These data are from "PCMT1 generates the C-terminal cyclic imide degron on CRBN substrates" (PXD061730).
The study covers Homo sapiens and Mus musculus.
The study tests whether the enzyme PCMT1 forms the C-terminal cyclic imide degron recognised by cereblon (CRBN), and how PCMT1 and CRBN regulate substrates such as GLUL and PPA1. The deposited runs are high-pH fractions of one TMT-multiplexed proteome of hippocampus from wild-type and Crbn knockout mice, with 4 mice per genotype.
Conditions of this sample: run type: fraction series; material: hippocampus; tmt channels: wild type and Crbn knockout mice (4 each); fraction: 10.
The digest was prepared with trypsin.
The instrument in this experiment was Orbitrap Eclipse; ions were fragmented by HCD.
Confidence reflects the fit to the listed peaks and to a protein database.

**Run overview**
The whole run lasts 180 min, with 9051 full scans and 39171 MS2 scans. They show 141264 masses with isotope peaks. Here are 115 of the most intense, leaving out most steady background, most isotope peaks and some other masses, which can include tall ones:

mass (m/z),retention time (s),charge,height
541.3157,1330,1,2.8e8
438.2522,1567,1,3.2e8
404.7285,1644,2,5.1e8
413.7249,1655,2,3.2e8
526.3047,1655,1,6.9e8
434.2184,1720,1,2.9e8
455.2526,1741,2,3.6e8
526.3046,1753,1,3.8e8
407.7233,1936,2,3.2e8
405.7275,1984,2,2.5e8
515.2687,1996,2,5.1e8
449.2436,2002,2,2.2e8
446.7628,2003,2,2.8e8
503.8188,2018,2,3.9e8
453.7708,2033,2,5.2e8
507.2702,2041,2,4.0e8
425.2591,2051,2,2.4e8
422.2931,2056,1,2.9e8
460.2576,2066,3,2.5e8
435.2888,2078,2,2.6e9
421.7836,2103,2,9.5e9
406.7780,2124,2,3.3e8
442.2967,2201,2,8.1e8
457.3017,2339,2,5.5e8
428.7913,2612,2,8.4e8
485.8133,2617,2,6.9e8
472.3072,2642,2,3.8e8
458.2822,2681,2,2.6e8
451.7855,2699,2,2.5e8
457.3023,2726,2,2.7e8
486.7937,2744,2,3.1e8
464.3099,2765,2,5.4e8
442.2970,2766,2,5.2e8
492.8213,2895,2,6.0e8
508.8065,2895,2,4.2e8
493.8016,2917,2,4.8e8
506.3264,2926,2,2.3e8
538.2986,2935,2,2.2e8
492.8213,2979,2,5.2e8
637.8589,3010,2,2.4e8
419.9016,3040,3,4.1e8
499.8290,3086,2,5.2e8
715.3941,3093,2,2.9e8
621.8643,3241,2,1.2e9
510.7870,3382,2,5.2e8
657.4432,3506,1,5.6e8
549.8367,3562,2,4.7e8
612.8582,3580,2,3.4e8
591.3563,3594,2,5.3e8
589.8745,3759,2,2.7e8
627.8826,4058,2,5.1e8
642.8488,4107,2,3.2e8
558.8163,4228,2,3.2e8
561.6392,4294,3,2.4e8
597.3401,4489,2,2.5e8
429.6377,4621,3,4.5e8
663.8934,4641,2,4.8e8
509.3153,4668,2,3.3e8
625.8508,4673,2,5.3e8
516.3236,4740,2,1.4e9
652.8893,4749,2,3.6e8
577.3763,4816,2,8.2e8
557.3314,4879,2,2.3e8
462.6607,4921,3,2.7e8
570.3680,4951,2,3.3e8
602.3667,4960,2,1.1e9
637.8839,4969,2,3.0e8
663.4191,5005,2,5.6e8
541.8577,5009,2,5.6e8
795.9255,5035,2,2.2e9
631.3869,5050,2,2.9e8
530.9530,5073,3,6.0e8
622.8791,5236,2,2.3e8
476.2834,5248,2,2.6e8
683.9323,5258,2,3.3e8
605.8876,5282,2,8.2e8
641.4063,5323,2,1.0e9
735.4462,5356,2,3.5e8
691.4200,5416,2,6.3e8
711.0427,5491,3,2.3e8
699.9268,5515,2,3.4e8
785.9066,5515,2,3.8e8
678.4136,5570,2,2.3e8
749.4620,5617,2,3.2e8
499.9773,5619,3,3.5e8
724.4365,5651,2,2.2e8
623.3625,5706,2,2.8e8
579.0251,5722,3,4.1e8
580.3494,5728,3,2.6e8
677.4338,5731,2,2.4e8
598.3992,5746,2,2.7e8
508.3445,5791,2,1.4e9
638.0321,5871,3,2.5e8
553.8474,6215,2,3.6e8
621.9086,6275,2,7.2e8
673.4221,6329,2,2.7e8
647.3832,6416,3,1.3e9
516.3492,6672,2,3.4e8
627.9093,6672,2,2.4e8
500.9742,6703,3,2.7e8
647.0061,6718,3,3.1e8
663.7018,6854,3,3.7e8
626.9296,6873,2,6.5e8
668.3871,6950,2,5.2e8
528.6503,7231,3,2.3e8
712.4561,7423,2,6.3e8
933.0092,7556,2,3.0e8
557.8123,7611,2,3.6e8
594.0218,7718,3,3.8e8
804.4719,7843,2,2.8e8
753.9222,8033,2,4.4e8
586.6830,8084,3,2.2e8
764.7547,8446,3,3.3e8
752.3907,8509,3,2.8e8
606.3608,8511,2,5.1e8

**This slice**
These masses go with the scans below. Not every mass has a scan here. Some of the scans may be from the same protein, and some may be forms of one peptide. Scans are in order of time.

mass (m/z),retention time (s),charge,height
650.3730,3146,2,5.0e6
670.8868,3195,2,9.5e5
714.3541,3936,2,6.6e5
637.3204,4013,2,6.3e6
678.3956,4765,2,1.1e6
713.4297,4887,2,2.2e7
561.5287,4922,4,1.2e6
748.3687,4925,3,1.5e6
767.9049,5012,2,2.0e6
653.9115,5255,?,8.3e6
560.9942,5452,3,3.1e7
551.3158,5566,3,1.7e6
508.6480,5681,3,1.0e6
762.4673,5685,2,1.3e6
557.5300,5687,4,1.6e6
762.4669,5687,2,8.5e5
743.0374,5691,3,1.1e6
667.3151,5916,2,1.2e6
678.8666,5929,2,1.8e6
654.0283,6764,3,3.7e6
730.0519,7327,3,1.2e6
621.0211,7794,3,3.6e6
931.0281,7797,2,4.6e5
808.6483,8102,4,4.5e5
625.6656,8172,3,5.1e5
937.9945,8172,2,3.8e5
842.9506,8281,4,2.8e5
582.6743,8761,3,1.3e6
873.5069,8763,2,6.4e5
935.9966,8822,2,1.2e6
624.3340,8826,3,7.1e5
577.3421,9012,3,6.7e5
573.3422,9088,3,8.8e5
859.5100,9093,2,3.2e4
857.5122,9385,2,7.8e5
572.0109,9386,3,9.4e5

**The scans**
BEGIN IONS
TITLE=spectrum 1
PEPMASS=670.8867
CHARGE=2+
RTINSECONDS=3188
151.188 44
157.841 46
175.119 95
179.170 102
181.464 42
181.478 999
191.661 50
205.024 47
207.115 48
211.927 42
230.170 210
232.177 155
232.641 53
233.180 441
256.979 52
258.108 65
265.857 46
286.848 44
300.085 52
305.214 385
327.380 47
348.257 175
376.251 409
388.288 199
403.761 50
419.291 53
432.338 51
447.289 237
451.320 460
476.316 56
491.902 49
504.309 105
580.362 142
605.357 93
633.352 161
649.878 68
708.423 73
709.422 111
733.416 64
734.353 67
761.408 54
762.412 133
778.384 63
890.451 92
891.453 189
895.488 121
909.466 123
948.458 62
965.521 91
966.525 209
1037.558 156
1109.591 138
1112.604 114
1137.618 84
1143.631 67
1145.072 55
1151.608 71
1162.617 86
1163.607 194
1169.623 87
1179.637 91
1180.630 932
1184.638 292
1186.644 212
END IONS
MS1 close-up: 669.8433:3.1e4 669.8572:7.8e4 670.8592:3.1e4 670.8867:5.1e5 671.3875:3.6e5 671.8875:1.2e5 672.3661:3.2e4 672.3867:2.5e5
Leading candidate: (tmtpro)-AAGEQEK(tmtpro) (almost certain, 98%)
Ion assignments: 258.11 int AGE, 305.21 intact tag, 348.26 a1, 376.25 b1, 419.29 a2, 447.29 b2, 451.32 y1, 476.32 a3, 504.31 b3, 580.36 y2, 605.36 a4, 633.35 b4, 708.42 y3, 733.42 a5, 761.41 b5, 890.45 b6, 965.52 y6

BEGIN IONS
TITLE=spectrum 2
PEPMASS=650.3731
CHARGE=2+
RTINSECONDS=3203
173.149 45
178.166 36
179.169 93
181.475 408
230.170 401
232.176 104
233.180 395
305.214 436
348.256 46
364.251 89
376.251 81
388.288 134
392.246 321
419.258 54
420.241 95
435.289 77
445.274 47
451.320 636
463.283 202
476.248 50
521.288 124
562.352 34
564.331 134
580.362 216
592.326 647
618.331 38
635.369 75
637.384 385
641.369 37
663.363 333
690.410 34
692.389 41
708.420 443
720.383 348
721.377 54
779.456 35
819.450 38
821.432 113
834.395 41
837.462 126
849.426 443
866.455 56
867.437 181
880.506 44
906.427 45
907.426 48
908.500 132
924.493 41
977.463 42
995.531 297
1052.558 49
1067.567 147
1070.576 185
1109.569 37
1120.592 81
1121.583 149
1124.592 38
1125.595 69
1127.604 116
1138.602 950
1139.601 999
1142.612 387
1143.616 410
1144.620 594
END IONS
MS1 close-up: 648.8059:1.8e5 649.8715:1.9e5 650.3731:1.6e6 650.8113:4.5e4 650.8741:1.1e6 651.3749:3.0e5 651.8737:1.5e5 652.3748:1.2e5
Leading candidate: (tmtpro)-SAEAGEK(tmtpro) (almost certain, 99%)
Ion assignments: 305.21 intact tag, 364.25 a1, 392.25 b1, 435.29 a2, 445.27 b2-H2O, 451.32 y1, 463.28 b2, 562.35 y2-H2O, 564.33 a3, 580.36 y2, 592.33 b3, 635.37 a4, 637.38 y3, 641.37 precursor-H2O++, 663.36 b4, 690.41 y4-H2O, 692.39 a5, 708.42 y4, 720.38 b5, 819.45 y5-H2O, 821.43 a6, 837.46 y5, 849.43 b6, 908.50 y6

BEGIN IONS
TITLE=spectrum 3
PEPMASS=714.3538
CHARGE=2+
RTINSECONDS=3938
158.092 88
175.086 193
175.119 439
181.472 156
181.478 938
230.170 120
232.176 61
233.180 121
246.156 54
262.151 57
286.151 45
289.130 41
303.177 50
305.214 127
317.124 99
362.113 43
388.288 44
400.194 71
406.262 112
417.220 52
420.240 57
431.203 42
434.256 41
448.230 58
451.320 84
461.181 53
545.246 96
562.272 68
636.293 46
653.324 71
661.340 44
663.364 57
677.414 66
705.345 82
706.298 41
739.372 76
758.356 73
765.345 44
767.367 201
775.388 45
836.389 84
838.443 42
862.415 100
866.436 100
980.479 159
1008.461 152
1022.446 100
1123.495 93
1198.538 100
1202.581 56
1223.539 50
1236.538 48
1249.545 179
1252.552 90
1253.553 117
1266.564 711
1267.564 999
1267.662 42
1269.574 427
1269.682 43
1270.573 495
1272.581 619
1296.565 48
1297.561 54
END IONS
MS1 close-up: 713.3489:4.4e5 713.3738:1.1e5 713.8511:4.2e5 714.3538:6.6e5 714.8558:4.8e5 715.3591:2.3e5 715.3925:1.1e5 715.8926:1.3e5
Leading candidate: (tmtpro)-TC(cam)SNVNW(ox)AR (more likely than not, 75%)
Ion assignments: 158.09 y1-NH3, 175.12 y1, 246.16 y2, 305.21 intact tag, 362.11 int C(cam)SN, 406.26 b1, 431.20 y3-NH3, 448.23 y3, 461.18 int C(cam)SNV, 545.25 y4-NH3, 562.27 y4, 653.32 b3, 661.34 y5, 705.35 precursor-H2O++, 739.37 a4, 758.36 y6-NH3, 767.37 b4, 775.39 y6, 838.44 a5, 862.42 y7, 866.44 b5, 980.48 b6, 1022.45 y8

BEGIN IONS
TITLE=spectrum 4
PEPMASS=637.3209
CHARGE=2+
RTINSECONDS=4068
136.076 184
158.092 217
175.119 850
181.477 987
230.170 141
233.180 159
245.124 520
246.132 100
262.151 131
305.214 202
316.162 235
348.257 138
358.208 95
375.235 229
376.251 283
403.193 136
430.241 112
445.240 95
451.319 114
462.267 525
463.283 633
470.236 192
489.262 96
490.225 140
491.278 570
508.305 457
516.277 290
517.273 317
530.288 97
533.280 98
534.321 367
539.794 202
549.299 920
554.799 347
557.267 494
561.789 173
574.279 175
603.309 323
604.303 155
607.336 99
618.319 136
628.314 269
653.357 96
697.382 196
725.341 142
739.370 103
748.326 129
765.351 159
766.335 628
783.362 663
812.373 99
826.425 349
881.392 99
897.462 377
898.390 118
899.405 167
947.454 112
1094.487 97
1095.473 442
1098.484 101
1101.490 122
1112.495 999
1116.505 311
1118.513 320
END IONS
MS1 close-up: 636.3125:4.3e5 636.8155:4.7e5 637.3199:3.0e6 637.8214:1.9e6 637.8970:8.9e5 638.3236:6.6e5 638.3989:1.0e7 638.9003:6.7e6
Leading candidate: (tmtpro)-ASDM(ox)VSTSR (highly likely, 95%)
Ion assignments: 158.09 y1-NH3, 175.12 y1, 245.12 y2-NH3, 262.15 y2, 305.21 intact tag, 348.26 a1, 376.25 b1, 463.28 b2, 549.30 y5, 628.31 precursor-H2O++, 725.34 b4, 898.39 y8

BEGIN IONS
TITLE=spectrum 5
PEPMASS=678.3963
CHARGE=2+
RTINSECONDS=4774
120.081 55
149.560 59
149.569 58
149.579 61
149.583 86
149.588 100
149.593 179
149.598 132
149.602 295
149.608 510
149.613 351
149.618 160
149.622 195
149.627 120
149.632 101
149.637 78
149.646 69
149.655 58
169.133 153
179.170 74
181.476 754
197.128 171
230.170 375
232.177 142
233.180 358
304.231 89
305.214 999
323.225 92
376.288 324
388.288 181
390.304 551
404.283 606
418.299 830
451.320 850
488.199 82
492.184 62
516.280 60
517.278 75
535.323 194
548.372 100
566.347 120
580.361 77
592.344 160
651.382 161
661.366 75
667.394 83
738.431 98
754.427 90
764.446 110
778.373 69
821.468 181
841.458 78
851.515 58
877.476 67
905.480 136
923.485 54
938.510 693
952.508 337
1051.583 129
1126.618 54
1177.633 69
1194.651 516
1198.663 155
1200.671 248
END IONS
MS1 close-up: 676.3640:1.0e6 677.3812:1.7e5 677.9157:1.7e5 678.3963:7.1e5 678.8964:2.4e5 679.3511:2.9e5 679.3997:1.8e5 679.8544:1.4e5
Leading candidate: (tmtpro)-VMGSPEK(tmtpro) (highly likely, 95%)
Ion assignments: 305.21 intact tag, 376.29 a1, 404.28 b1, 451.32 y1, 535.32 b2, 580.36 y2, 592.34 b3, 661.37 b4-H2O, 764.45 y4, 821.47 y5, 877.48 a6, 905.48 b6, 952.51 y6

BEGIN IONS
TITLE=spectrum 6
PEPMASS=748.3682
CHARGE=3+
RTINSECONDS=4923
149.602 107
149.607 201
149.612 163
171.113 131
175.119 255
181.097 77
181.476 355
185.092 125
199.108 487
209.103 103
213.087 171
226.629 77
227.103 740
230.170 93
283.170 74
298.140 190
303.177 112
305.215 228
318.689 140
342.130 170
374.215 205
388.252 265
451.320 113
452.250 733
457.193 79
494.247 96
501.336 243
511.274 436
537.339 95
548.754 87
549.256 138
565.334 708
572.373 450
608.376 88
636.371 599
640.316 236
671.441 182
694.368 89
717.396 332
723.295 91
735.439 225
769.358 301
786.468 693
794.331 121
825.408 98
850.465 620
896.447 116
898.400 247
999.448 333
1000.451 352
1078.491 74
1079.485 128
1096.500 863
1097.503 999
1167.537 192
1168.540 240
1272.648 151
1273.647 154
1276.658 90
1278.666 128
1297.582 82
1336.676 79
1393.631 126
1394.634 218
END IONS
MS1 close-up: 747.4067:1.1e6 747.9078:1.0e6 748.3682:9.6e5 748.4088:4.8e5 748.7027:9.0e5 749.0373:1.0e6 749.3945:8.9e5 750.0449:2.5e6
Leading candidate: (tmtpro)-M(ox)LAVDPEAPTEEEHAQR (almost certain, 99%)
Ion assignments: 171.11 int AV, 175.12 y1, 181.10 int PT-H2O, 185.09 int DP-CO, 199.11 int PT, 209.10 int HA, 213.09 int DP, 227.10 int PE, 298.14 int PEA, 303.18 y2, 305.22 intact tag, 342.13 int DPE, 374.22 y3, 452.25 b1, 457.19 int PTEE, 494.25 y4-NH3, 501.34 b2-CH4SO, 511.27 y4, 537.34 a2, 548.75 y9++, 565.33 b2, 572.37 b3-CH4SO, 608.38 a3, 636.37 b3, 640.32 y5, 671.44 b4-CH4SO, 723.30 int PTEEEH, 735.44 b4, 769.36 y6, 786.47 b5-CH4SO, 850.47 b5, 898.40 y7, 999.45 y8, 1000.45 y8 iso1, 1078.49 y9-H2O, 1096.50 y9, 1097.50 y9 iso1, 1167.54 y10, 1168.54 y10 iso1, 1393.63 y12

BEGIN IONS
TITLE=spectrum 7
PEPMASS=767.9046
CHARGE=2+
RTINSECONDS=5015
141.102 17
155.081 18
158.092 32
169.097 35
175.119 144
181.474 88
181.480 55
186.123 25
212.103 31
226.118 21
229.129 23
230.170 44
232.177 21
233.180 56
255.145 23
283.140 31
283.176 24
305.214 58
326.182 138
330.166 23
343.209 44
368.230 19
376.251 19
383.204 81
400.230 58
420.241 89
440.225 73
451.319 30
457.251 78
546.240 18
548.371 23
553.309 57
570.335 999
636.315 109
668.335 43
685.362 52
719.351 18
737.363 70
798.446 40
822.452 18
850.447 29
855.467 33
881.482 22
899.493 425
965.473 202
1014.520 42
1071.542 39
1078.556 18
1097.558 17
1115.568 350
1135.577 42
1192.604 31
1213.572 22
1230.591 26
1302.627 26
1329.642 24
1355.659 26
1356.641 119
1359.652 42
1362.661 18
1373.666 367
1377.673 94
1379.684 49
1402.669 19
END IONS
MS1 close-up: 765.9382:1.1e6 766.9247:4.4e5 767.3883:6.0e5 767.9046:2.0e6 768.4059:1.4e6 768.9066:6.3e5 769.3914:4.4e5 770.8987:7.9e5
Leading candidate: (tmtpro)-DTDTLDLGGPAR (almost certain, 99%)
Ion assignments: 141.10 int PA-CO, 155.08 int GP, 158.09 y1-NH3, 169.10 int PA, 175.12 y1, 212.10 int GGP, 226.12 int GPA, 229.13 y2-NH3, 283.14 int GGPA, 305.21 intact tag, 326.18 y3-NH3, 330.17 int DTL, 343.21 y3, 383.20 y4-NH3, 400.23 y4, 420.24 b1, 440.23 y5-NH3, 457.25 y5, 553.31 y6-NH3, 570.34 y6, 636.32 b3, 668.34 y7-NH3, 685.36 y7, 719.35 b4-H2O, 737.36 b4, 798.45 y8, 822.45 a5, 850.45 b5, 881.48 y9-H2O, 899.49 y9, 965.47 b6, 1014.52 y10, 1078.56 b7, 1097.56 y11-H2O, 1115.57 y11, 1135.58 b8, 1192.60 b9

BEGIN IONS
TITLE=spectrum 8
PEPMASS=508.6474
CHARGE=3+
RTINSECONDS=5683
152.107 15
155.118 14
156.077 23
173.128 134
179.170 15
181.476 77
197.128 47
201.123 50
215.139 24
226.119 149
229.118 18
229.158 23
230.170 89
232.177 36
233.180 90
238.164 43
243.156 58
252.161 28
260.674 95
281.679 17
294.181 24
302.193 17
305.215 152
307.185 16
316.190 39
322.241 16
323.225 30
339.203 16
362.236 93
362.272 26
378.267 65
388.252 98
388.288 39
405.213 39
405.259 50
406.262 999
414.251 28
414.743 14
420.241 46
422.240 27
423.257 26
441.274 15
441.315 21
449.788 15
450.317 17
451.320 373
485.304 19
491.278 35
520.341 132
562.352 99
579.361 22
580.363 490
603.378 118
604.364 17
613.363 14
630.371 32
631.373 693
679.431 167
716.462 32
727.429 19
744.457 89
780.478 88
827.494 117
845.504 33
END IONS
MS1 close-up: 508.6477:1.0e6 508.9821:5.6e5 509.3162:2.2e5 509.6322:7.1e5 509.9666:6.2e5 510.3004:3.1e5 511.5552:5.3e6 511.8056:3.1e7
Leading candidate: (tmtpro)-TPQLTVEK(tmtpro) (almost certain, 99%)
Ion assignments: 173.13 int TV-CO, 197.13 int LT-H2O, 201.12 int TV, 215.14 int LT, 226.12 int PQ, 229.12 int VE, 281.68 y2-H2O++, 305.22 intact tag, 339.20 int PQL, 378.27 a1, 406.26 b1, 451.32 y1, 485.30 b2-H2O, 562.35 y2-H2O, 580.36 y2, 603.38 a3, 613.36 b3-H2O, 631.37 b3, 679.43 y3, 716.46 a4, 727.43 b4-NH3, 744.46 b4, 780.48 y4, 827.49 b5-H2O, 845.50 b5

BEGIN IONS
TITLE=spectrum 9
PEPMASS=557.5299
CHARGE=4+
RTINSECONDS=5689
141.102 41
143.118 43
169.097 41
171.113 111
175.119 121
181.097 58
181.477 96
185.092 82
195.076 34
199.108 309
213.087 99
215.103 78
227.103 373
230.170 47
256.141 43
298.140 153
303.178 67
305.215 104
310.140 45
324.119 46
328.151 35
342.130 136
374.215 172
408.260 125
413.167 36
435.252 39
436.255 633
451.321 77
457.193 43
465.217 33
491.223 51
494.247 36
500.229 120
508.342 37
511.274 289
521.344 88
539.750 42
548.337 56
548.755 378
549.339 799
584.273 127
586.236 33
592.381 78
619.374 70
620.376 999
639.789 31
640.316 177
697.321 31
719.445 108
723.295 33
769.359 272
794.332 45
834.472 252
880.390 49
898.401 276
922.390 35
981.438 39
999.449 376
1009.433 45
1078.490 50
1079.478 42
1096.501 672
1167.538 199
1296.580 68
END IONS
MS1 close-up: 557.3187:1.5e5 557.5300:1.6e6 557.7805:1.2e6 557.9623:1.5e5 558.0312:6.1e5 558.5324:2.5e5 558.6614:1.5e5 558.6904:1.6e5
Against scan 6, the neutral mass is about 15.99 Da lighter. Shared peaks include that scan's y4, y5, y6, y7, y8, y9, y9++ and y10. Moved by the same mass: that scan's b1 to 436.26, b2 to 549.34, b3 to 620.38, b4 to 719.45, b5 to 834.47.
Leading candidate: (tmtpro)-MLAVDPEAPTEEEHAQR (almost certain, 99%)
Ion assignments: 141.10 int AP-CO, 143.12 int AV-CO, 169.10 int AP, 171.11 int AV, 175.12 y1, 181.10 int PT-H2O, 185.09 int DP-CO, 199.11 int PT, 213.09 int DP, 215.10 int VD, 227.10 int PE, 256.14 y4++, 298.14 int PEA, 303.18 y2, 305.22 intact tag, 310.14 int PTE-H2O, 324.12 int DPE-H2O, 328.15 int PTE, 342.13 int DPE, 374.22 y3, 408.26 a1, 413.17 int DPEA, 436.26 b1, 457.19 int PTEE, 465.22 y12+++, 491.22 y8-H2O++, 494.25 y4-NH3, 500.23 y8++, 511.27 y4, 521.34 a2, 539.75 y9-H2O++, 548.76 y9++, 549.34 b2, 584.27 y10++, 586.24 int PTEEE, 592.38 a3, 620.38 b3, 639.79 y11-H2O++, 640.32 y5, 697.32 y12++, 719.45 b4, 723.30 int PTEEEH, 769.36 y6, 834.47 b5, 880.39 y7-H2O, 898.40 y7, 981.44 y8-H2O, 999.45 y8, 1078.49 y9-H2O, 1079.48 y9-NH3, 1096.50 y9, 1167.54 y10, 1296.58 y11

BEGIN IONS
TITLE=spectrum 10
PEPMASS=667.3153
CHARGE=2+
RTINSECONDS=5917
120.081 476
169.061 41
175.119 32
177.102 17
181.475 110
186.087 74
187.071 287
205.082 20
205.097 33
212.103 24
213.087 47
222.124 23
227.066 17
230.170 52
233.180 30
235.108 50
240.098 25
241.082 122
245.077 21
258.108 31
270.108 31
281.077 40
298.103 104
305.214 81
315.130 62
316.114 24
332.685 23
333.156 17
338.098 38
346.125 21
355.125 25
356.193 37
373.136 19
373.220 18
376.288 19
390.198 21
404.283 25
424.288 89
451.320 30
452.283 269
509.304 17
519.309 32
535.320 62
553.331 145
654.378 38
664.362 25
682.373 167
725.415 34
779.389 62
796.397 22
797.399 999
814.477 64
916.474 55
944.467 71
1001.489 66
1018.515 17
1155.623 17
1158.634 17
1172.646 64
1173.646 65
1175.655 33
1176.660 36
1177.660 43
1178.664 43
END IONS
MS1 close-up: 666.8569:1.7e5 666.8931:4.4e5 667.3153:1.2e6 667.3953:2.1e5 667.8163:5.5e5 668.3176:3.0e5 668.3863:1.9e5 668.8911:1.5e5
Leading candidate: (tmtpro)-FTEDFGQEG (almost certain, 99%)
Ion assignments: 120.08 imm. F, 177.10 int FG-CO, 186.09 int GQ, 187.07 y2-H2O, 205.08 y2, 205.10 int FG, 227.07 int ED-H2O, 240.10 int QE-H2O, 245.08 int ED, 258.11 int QE, 305.21 intact tag, 315.13 y3-H2O, 316.11 y3-NH3, 333.16 int FGQ, 346.13 int TED, 373.14 y4-NH3, 424.29 a1, 452.28 b1, 535.32 b2-H2O, 553.33 b2, 654.38 a3, 664.36 b3-H2O, 682.37 b3, 779.39 b4-H2O, 797.40 b4, 916.47 a5, 944.47 b5, 1001.49 b6

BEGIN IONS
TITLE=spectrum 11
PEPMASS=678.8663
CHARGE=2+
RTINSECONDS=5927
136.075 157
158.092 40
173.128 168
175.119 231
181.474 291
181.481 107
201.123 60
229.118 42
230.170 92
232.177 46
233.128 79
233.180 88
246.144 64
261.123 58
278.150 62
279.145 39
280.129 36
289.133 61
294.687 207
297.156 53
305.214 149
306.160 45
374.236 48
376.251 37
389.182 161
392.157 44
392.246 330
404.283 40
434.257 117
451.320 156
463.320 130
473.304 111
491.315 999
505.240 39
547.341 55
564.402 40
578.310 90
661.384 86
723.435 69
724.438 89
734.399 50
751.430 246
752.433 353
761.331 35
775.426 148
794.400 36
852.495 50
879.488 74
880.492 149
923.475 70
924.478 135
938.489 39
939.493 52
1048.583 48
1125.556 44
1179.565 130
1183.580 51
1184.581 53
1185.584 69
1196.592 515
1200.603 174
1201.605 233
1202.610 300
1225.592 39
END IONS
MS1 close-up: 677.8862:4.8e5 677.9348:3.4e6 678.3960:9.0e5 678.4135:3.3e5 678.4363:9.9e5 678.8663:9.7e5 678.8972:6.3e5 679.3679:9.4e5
Leading candidate: (tmtpro)-ELNNYIMR (highly likely, 90%)
Ion assignments: 136.08 imm. Y, 158.09 y1-NH3, 175.12 y1, 289.13 y2-NH3, 305.21 intact tag, 306.16 y2, 434.26 b1, 547.34 b2, 661.38 b3, 775.43 b4, 923.48 y7, 938.49 b5

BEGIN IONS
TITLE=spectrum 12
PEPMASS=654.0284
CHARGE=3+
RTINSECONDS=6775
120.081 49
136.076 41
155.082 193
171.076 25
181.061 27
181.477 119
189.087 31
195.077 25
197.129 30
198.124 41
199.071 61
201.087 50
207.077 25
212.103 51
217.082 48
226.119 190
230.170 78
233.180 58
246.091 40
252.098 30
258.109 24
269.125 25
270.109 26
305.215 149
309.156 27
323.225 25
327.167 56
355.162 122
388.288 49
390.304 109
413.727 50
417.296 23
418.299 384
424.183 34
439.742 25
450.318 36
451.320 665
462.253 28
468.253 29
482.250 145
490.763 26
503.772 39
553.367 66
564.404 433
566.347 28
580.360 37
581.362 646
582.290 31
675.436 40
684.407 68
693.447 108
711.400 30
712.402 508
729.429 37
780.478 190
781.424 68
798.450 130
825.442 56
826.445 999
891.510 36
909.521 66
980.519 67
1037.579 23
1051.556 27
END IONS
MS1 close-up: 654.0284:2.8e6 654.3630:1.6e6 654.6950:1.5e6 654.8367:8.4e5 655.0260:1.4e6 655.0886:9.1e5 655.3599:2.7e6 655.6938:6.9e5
Leading candidate: (tmtpro)-LYMNPGAESELK(tmtpro) (almost certain, 99%)
Ion assignments: 136.08 imm. Y, 155.08 int PG, 189.09 int ES-CO, 199.07 int ES-H2O, 201.09 int AE, 212.10 int NP, 217.08 int ES, 226.12 int PGA, 246.09 int MN, 258.11 int GAE, 269.13 int NPG, 305.22 intact tag, 355.16 int PGAE, 390.30 a1, 418.30 b1, 451.32 y1, 553.37 a2, 564.40 y2, 581.36 b2, 675.44 y3-H2O, 684.41 a3, 693.45 y3, 712.40 b3, 780.48 y4, 798.45 a4, 826.45 b4, 891.51 y5-H2O, 909.52 y5, 980.52 b6, 1037.58 y7, 1051.56 b7

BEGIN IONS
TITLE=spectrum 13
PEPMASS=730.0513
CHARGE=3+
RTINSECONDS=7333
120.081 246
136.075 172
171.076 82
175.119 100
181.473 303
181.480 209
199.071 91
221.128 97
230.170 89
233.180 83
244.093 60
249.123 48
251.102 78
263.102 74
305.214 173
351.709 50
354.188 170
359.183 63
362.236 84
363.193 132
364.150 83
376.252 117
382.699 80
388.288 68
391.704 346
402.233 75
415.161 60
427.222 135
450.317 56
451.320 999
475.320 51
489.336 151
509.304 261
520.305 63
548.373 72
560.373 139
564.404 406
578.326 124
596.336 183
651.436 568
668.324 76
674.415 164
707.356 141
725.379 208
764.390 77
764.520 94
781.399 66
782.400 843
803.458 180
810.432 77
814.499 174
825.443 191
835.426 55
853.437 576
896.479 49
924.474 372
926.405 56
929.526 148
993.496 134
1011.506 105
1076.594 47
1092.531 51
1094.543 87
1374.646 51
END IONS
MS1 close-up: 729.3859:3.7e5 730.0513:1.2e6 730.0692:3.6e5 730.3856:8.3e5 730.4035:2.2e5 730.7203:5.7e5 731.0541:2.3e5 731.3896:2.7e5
Leading candidate: (tmtpro)-GFSEGAASTFDYSLK(tmtpro) (almost certain, 99%)
Ion assignments: 120.08 imm. F, 136.08 imm. Y, 221.13 int TF-CO, 249.12 int TF, 251.10 int YS, 263.10 int FD, 305.21 intact tag, 362.24 b1, 364.15 int FSE, 451.32 y1, 509.30 b2, 564.40 y2, 578.33 b3-H2O, 596.34 b3, 651.44 y3, 725.38 b4, 764.39 b5-H2O, 782.40 b5, 814.50 y4, 825.44 a6, 835.43 b6-H2O, 853.44 b6, 896.48 a7, 924.47 b7, 929.53 y5, 993.50 b8-H2O, 1011.51 b8, 1076.59 y6, 1094.54 b9-H2O, 1374.65 b11

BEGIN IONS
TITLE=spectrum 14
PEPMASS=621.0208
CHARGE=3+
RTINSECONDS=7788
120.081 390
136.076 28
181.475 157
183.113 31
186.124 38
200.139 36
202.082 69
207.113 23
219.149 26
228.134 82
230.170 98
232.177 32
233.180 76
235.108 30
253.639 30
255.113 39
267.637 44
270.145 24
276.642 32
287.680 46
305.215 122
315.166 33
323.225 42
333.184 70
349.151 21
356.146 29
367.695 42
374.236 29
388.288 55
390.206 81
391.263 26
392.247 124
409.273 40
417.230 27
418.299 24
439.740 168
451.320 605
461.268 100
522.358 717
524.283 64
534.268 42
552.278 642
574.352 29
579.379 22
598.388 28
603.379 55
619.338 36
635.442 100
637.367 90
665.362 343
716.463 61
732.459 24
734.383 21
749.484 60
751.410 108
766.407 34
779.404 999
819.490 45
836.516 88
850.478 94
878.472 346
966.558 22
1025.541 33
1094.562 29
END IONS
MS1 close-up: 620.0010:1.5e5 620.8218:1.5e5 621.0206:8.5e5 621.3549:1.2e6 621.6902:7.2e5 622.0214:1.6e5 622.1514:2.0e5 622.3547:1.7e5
Leading candidate: (tmtpro)-SC(cam)LNVFSNLAK(tmtpro) (almost certain, 99%)
Ion assignments: 120.08 imm. F, 200.14 int LN-CO, 202.08 int SN, 207.11 int FS-CO, 228.13 int LN, 235.11 int FS, 305.22 intact tag, 315.17 int SNL, 349.15 int FSN, 392.25 b1, 451.32 y1, 522.36 y2, 524.28 a2, 534.27 b2-H2O, 552.28 b2, 635.44 y3, 637.37 a3, 665.36 b3, 732.46 y4-NH3, 749.48 y4, 751.41 a4, 779.40 b4, 819.49 y5-NH3, 836.52 y5, 850.48 a5, 878.47 b5, 966.56 y6-NH3, 1025.54 b6, 1094.56 b7-H2O

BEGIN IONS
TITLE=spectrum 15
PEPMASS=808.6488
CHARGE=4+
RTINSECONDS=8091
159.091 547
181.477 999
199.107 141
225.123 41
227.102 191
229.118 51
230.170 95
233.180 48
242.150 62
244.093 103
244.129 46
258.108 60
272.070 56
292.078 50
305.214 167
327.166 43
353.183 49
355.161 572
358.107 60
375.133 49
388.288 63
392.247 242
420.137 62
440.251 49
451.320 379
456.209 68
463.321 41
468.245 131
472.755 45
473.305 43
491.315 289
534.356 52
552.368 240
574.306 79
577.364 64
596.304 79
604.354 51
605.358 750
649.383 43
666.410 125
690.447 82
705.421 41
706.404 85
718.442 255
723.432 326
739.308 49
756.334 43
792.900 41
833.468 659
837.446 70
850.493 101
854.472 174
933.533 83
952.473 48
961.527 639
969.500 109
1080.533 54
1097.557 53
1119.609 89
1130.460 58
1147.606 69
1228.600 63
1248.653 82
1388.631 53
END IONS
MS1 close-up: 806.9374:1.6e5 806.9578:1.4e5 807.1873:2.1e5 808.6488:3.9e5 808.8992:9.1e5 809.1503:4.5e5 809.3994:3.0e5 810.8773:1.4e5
Leading candidate: (tmtpro)-SVNLDQWTPEQIQC(cam)MQDMGNTK(tmtpro) (almost certain, 99%)
Ion assignments: 159.09 imm. W, 199.11 int TP, 227.10 int PE, 229.12 int LD, 242.15 int QI, 244.09 int DQ, 258.11 int EQ, 292.08 int C(cam)M, 305.21 intact tag, 355.16 int PEQ, 375.13 int MQD, 392.25 b1, 420.14 int QC(cam)M, 451.32 y1, 456.21 int TPEQ, 463.32 a2, 468.25 int PEQI, 473.31 b2-H2O, 491.32 b2, 534.36 y2-H2O, 552.37 y2, 577.36 a3, 596.30 int PEQIQ, 605.36 b3, 649.38 y3-NH3, 666.41 y3, 690.45 a4, 705.42 y4-H2O, 706.40 y4-NH3, 718.44 b4, 723.43 y4, 756.33 int PEQIQC(cam), 833.47 b5, 837.45 y5-NH3, 854.47 y5, 933.53 a6, 952.47 y6-NH3, 961.53 b6, 969.50 y6, 1080.53 y7-NH3, 1097.56 y7, 1119.61 a7, 1147.61 b7, 1228.60 y8, 1248.65 b8, 1388.63 y9

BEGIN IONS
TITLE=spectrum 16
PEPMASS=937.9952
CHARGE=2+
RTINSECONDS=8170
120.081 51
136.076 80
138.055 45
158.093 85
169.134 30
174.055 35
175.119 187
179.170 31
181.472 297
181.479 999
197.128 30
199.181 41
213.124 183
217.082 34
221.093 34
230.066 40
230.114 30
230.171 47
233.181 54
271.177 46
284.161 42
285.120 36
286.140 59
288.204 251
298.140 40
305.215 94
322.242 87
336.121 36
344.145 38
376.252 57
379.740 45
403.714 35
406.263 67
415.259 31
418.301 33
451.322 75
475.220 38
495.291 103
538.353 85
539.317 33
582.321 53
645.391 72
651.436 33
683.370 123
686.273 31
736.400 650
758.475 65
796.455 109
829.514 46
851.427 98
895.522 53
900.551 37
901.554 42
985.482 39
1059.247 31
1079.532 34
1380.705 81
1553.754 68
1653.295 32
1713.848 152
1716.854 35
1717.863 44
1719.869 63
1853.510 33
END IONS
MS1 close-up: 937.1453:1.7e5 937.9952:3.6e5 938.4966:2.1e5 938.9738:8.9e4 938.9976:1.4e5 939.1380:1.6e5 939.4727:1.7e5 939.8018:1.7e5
Leading candidate: (tmtpro)-W(kyn)STLVEDYGVELR (highly likely, 90%)
Ion assignments: 136.08 imm. Y, 158.09 y1-NH3, 175.12 y1, 271.18 y2-NH3, 286.14 int GVE, 288.20 y2, 305.22 intact tag, 336.12 int DYG, 344.15 int VED, 495.29 b1, 582.32 b2, 683.37 b3, 736.40 y6, 796.46 b4, 851.43 y7, 895.52 b5, 1079.53 y9, 1380.71 y12

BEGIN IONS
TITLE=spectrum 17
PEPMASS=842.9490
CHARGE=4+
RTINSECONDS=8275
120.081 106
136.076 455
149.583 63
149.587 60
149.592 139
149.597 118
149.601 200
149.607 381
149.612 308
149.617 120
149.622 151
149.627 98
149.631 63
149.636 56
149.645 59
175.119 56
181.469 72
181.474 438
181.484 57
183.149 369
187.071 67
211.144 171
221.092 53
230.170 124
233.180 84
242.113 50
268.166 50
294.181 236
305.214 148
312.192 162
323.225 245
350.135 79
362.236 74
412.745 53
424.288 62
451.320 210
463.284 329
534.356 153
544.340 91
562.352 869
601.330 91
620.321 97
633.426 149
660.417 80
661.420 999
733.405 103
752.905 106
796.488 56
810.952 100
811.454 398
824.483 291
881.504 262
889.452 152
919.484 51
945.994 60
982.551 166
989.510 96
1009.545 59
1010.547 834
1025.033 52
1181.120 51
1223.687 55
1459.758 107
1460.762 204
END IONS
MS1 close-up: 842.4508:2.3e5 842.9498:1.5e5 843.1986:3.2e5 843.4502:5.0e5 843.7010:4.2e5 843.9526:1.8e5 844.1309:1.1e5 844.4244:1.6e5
Leading candidate: unidentified

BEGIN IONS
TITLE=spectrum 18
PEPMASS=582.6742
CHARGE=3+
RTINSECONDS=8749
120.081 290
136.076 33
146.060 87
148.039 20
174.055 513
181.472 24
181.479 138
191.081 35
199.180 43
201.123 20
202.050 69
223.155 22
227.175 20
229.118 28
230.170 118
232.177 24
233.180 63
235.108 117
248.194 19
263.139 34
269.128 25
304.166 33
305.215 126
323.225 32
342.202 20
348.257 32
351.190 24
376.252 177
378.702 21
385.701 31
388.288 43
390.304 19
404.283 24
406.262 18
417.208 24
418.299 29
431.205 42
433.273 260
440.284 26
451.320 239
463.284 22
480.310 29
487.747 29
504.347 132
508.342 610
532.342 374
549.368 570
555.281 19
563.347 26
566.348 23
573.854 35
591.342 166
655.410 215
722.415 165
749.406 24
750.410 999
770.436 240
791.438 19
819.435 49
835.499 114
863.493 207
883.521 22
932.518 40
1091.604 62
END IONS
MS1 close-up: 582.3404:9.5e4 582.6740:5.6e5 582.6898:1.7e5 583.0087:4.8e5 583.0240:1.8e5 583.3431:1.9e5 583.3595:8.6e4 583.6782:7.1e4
Leading candidate: (tmtpro)-AGVW(diox)LIDFGK(tmtpro) (highly likely, 90%)
Ion assignments: 120.08 imm. F, 199.18 int LI-CO, 201.12 int ID-CO, 227.18 int LI, 229.12 int ID, 305.22 intact tag, 342.20 int LID, 348.26 a1, 376.25 b1, 433.27 b2, 451.32 y1, 504.35 a3, 508.34 y2, 532.34 b3, 655.41 y3, 722.42 a4, 750.41 b4, 770.44 y4, 835.50 a5, 863.49 b5, 883.52 y5, 1091.60 b7

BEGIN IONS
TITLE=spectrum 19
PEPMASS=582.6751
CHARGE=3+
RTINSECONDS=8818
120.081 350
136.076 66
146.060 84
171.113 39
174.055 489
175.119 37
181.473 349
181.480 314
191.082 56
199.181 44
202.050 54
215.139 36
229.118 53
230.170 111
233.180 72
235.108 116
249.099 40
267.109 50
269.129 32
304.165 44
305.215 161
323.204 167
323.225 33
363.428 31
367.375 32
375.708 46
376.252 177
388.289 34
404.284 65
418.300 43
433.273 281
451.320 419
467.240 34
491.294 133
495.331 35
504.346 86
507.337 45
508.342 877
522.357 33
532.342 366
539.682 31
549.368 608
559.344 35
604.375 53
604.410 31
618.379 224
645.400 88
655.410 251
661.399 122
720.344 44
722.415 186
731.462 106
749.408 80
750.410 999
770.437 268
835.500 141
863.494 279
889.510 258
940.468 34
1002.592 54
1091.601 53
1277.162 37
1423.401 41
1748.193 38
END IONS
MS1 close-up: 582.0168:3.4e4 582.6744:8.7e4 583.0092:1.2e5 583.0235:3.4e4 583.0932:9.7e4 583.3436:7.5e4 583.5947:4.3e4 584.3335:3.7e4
Same precursor as scan 18. The peaks in common include scan 18's b3, b4, b5, b7, y1, y2, y3 and y4.
Leading candidate: (tmtpro)-AGVW(diox)LIDFGK(tmtpro) (highly likely, 90%)
Ion assignments: 120.08 imm. F, 229.12 int ID, 305.22 intact tag, 376.25 b1, 433.27 b2, 451.32 y1, 504.35 a3, 508.34 y2, 532.34 b3, 655.41 y3, 722.42 a4, 750.41 b4, 770.44 y4, 835.50 a5, 863.49 b5, 1091.60 b7

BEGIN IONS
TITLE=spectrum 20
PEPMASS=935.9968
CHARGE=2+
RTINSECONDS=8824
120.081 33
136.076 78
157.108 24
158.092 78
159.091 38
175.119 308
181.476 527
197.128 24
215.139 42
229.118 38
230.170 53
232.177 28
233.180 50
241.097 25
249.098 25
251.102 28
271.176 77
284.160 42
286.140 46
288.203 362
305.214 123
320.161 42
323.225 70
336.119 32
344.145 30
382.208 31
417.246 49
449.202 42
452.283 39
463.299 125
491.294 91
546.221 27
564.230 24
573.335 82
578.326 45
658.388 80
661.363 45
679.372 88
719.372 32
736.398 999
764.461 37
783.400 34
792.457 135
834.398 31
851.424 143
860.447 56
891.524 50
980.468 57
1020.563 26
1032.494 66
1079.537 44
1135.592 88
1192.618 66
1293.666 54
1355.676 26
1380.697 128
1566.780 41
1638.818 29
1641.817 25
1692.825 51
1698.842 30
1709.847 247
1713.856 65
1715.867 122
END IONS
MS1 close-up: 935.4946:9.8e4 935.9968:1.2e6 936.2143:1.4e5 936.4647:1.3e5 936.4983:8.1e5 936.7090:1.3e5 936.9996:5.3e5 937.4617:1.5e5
Compared with scan 16, the neutral mass is about 4.00 Da lighter. The peaks in common include scan 16's y1, y2, y6, y7, y9 and y12. Moved by the same mass: that scan's b1 to 491.29, b2 to 578.33, b3 to 679.37, b4 to 792.46, b5 to 891.52.
Leading candidate: (tmtpro)-WSTLVEDYGVELR (almost certain, 99%)
Ion assignments: 136.08 imm. Y, 157.11 y1-H2O, 158.09 y1-NH3, 159.09 imm. W, 175.12 y1, 197.13 int TL-H2O, 215.14 int TL, 229.12 int VE, 271.18 y2-NH3, 286.14 int GVE, 288.20 y2, 305.21 intact tag, 320.16 int YGV, 336.12 int DYG, 344.15 int VED, 417.25 y3, 449.20 int YGVE, 463.30 a1, 491.29 b1, 573.34 y5, 578.33 b2, 661.36 b3-H2O, 679.37 b3, 719.37 y6-NH3, 736.40 y6, 764.46 a4, 792.46 b4, 834.40 y7-NH3, 851.42 y7, 891.52 b5, 980.47 y8, 1020.56 b6, 1079.54 y9, 1135.59 b7, 1192.62 y10, 1293.67 y11, 1355.68 b9, 1380.70 y12

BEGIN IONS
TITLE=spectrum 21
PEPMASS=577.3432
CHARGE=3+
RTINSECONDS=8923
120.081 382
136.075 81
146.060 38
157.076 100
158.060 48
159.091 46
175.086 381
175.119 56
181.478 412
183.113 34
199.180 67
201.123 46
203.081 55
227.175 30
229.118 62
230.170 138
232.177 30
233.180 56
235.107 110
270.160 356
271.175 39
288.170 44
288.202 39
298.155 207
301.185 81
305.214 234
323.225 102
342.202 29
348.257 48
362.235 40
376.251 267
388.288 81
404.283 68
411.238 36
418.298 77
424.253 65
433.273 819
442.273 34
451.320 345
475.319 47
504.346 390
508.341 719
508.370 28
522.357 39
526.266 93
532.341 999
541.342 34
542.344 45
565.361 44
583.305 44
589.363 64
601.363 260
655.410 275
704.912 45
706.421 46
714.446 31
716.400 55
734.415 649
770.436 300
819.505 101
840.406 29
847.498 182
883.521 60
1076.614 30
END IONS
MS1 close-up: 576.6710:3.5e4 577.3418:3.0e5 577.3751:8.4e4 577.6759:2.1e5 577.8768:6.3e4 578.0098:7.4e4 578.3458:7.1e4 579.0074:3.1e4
Against scan 18, the neutral mass is about 15.99 Da lighter. Recurring here: that scan's b1, b2, b3, y1, y2, y3, y4 and y5. Shifted by that mass: that scan's b4 to 734.42, b5 to 847.50.
Leading candidate: (tmtpro)-AGVW(ox)LIDFGK(tmtpro) (highly likely, 90%)
Ion assignments: 120.08 imm. F, 159.09 imm. W, 199.18 int LI-CO, 201.12 int ID-CO, 227.18 int LI, 229.12 int ID, 305.21 intact tag, 342.20 int LID, 348.26 a1, 376.25 b1, 433.27 b2, 451.32 y1, 504.35 a3, 508.34 y2, 532.34 b3, 655.41 y3, 706.42 a4, 716.40 b4-H2O, 734.42 b4, 770.44 y4, 819.51 a5, 847.50 b5, 883.52 y5

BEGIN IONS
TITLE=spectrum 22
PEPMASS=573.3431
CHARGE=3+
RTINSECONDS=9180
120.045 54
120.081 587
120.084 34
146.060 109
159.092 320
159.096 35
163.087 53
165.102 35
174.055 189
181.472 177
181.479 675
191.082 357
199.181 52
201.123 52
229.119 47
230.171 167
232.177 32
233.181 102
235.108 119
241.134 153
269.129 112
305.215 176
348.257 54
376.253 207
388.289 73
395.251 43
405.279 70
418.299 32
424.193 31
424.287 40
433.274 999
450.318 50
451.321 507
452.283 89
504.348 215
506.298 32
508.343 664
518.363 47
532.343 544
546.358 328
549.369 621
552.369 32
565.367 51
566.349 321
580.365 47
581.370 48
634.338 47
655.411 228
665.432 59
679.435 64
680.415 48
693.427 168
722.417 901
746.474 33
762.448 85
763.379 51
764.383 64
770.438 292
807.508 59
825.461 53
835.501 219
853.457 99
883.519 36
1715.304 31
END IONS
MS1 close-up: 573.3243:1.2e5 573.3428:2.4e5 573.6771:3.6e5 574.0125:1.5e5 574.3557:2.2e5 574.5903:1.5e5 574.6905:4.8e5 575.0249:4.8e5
Against scan 21, the neutral mass is about 12.00 Da lighter. The peaks in common include that scan's b1, b2, b3, y1, y2, y3, y4 and y5. Moved by the same mass: scan 21's b4 to 722.42, b5 to 835.50.
Leading candidate: (tmtpro)-AGVW(kyn)LIDFGK(tmtpro) (highly likely, 90%)
Ion assignments: 120.08 imm. F, 159.09 imm. W, 201.12 int ID-CO, 229.12 int ID, 305.22 intact tag, 348.26 a1, 376.25 b1, 405.28 a2, 433.27 b2, 451.32 y1, 504.35 a3, 508.34 y2, 532.34 b3, 655.41 y3, 722.42 b4, 770.44 y4, 807.51 a5, 835.50 b5, 883.52 y5

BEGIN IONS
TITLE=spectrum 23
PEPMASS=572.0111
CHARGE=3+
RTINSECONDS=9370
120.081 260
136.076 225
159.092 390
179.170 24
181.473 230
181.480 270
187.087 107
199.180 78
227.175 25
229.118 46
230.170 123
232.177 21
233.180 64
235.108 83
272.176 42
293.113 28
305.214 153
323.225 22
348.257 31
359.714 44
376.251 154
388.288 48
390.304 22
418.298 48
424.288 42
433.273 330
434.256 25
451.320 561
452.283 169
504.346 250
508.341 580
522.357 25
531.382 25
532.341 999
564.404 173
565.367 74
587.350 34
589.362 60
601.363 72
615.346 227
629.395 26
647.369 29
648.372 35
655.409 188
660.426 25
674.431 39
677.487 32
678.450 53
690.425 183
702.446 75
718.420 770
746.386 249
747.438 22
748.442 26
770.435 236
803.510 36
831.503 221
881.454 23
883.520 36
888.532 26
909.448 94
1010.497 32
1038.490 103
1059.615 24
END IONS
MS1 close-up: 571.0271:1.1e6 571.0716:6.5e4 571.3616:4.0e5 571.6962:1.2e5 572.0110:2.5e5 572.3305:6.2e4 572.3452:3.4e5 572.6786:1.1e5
Relative to scan 22, this peptide measures about 4.00 Da lighter. Shared peaks include that scan's b1, b2, b3, y1, y2, y3, y4 and y5. Shifted by that mass: scan 22's b4 to 718.42, b5 to 831.50.
Leading candidate: (tmtpro)-AGVWLIDFGK(tmtpro) (almost certain, 99%)
Ion assignments: 120.08 imm. F, 159.09 imm. W, 199.18 int LI-CO, 227.18 int LI, 229.12 int ID, 305.21 intact tag, 348.26 a1, 376.25 b1, 433.27 b2, 451.32 y1, 504.35 a3, 508.34 y2, 532.34 b3, 655.41 y3, 690.43 a4, 718.42 b4, 770.44 y4, 803.51 a5, 831.50 b5, 883.52 y5, 1059.62 b7

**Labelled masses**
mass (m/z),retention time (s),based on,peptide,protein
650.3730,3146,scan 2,(tmtpro)-SAEAGEK(tmtpro),Vps13c
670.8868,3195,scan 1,(tmtpro)-AAGEQEK(tmtpro),Dhx16
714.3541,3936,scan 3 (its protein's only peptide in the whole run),(tmtpro)-TC(cam)SNVNW(ox)AR (uncertain),"Zranb2, if the peptide is right (rests on one peptide)"
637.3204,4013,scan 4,(tmtpro)-ASDM(ox)VSTSR,Psmd12
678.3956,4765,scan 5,(tmtpro)-VMGSPEK(tmtpro),Vps13c
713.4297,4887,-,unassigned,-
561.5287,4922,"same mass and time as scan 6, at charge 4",(tmtpro)-M(ox)LAVDPEAPTEEEHAQR,Itpka
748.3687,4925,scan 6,(tmtpro)-M(ox)LAVDPEAPTEEEHAQR,Itpka
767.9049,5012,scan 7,(tmtpro)-DTDTLDLGGPAR,Dhx16
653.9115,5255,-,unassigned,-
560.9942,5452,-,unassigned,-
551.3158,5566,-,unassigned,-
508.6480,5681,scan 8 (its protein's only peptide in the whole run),(tmtpro)-TPQLTVEK(tmtpro),Nbas (rests on one peptide)
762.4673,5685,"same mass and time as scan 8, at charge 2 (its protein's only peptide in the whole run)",(tmtpro)-TPQLTVEK(tmtpro),Nbas (rests on one peptide)
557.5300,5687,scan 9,(tmtpro)-MLAVDPEAPTEEEHAQR,Itpka
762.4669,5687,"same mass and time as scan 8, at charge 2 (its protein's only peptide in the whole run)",(tmtpro)-TPQLTVEK(tmtpro),Nbas (rests on one peptide)
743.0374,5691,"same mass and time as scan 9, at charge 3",(tmtpro)-MLAVDPEAPTEEEHAQR,Itpka
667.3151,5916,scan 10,(tmtpro)-FTEDFGQEG,Vps4b
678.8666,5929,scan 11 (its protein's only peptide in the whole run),(tmtpro)-ELNNYIMR,Nop58 (rests on one peptide)
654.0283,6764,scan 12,(tmtpro)-LYMNPGAESELK(tmtpro),Vps13c
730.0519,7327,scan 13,(tmtpro)-GFSEGAASTFDYSLK(tmtpro),Vps13c
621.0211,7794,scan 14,(tmtpro)-SC(cam)LNVFSNLAK(tmtpro),Vps13c
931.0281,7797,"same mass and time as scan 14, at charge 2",(tmtpro)-SC(cam)LNVFSNLAK(tmtpro),Vps13c
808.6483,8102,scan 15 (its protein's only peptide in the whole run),(tmtpro)-SVNLDQWTPEQIQC(cam)MQDMGNTK(tmtpro),Smap1 (rests on one peptide)
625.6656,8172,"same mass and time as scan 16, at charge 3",(tmtpro)-W(kyn)STLVEDYGVELR,Psmd12
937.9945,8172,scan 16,(tmtpro)-W(kyn)STLVEDYGVELR,Psmd12
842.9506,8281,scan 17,unassigned,-
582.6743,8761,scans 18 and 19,(tmtpro)-AGVW(diox)LIDFGK(tmtpro),Itpka
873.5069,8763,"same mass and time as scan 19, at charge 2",(tmtpro)-AGVW(diox)LIDFGK(tmtpro),Itpka
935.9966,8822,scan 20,(tmtpro)-WSTLVEDYGVELR,Psmd12
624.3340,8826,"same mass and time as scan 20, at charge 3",(tmtpro)-WSTLVEDYGVELR,Psmd12
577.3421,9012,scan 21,(tmtpro)-AGVW(ox)LIDFGK(tmtpro),Itpka
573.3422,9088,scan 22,(tmtpro)-AGVW(kyn)LIDFGK(tmtpro),Itpka
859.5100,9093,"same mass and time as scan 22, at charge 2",(tmtpro)-AGVW(kyn)LIDFGK(tmtpro),Itpka
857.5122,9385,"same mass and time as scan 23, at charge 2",(tmtpro)-AGVWLIDFGK(tmtpro),Itpka
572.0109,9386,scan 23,(tmtpro)-AGVWLIDFGK(tmtpro),Itpka

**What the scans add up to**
- Scans 1 and 7: 2 peptides of Pre-mRNA-splicing factor ATP-dependent RNA helicase DHX16 (Dhx16, Q921Y1). These scans cover residues 49-60 and 288-294 of its 1044 residues.
- Scans 2, 5, 12, 13 and 14: 5 peptides of Intermembrane lipid transfer protein VPS13C (Vps13c, Q8BX70). These scans cover residues 305-316, 463-469, 2389-2414 and 2439-2445 of its 3748 residues.
- Scans 4, 16 and 20: 2 peptides of 26S proteasome non-ATPase regulatory subunit 12 (Psmd12, Q9D8W5). These scans cover residues 57-65 and 317-329 of its 456 residues.
- Scans 6, 9, 18, 19, 21, 22 and 23: 2 peptides of Inositol-trisphosphate 3-kinase A (Itpka, Q8R071). These scans cover residues 290-306 and 408-417 of its 459 residues.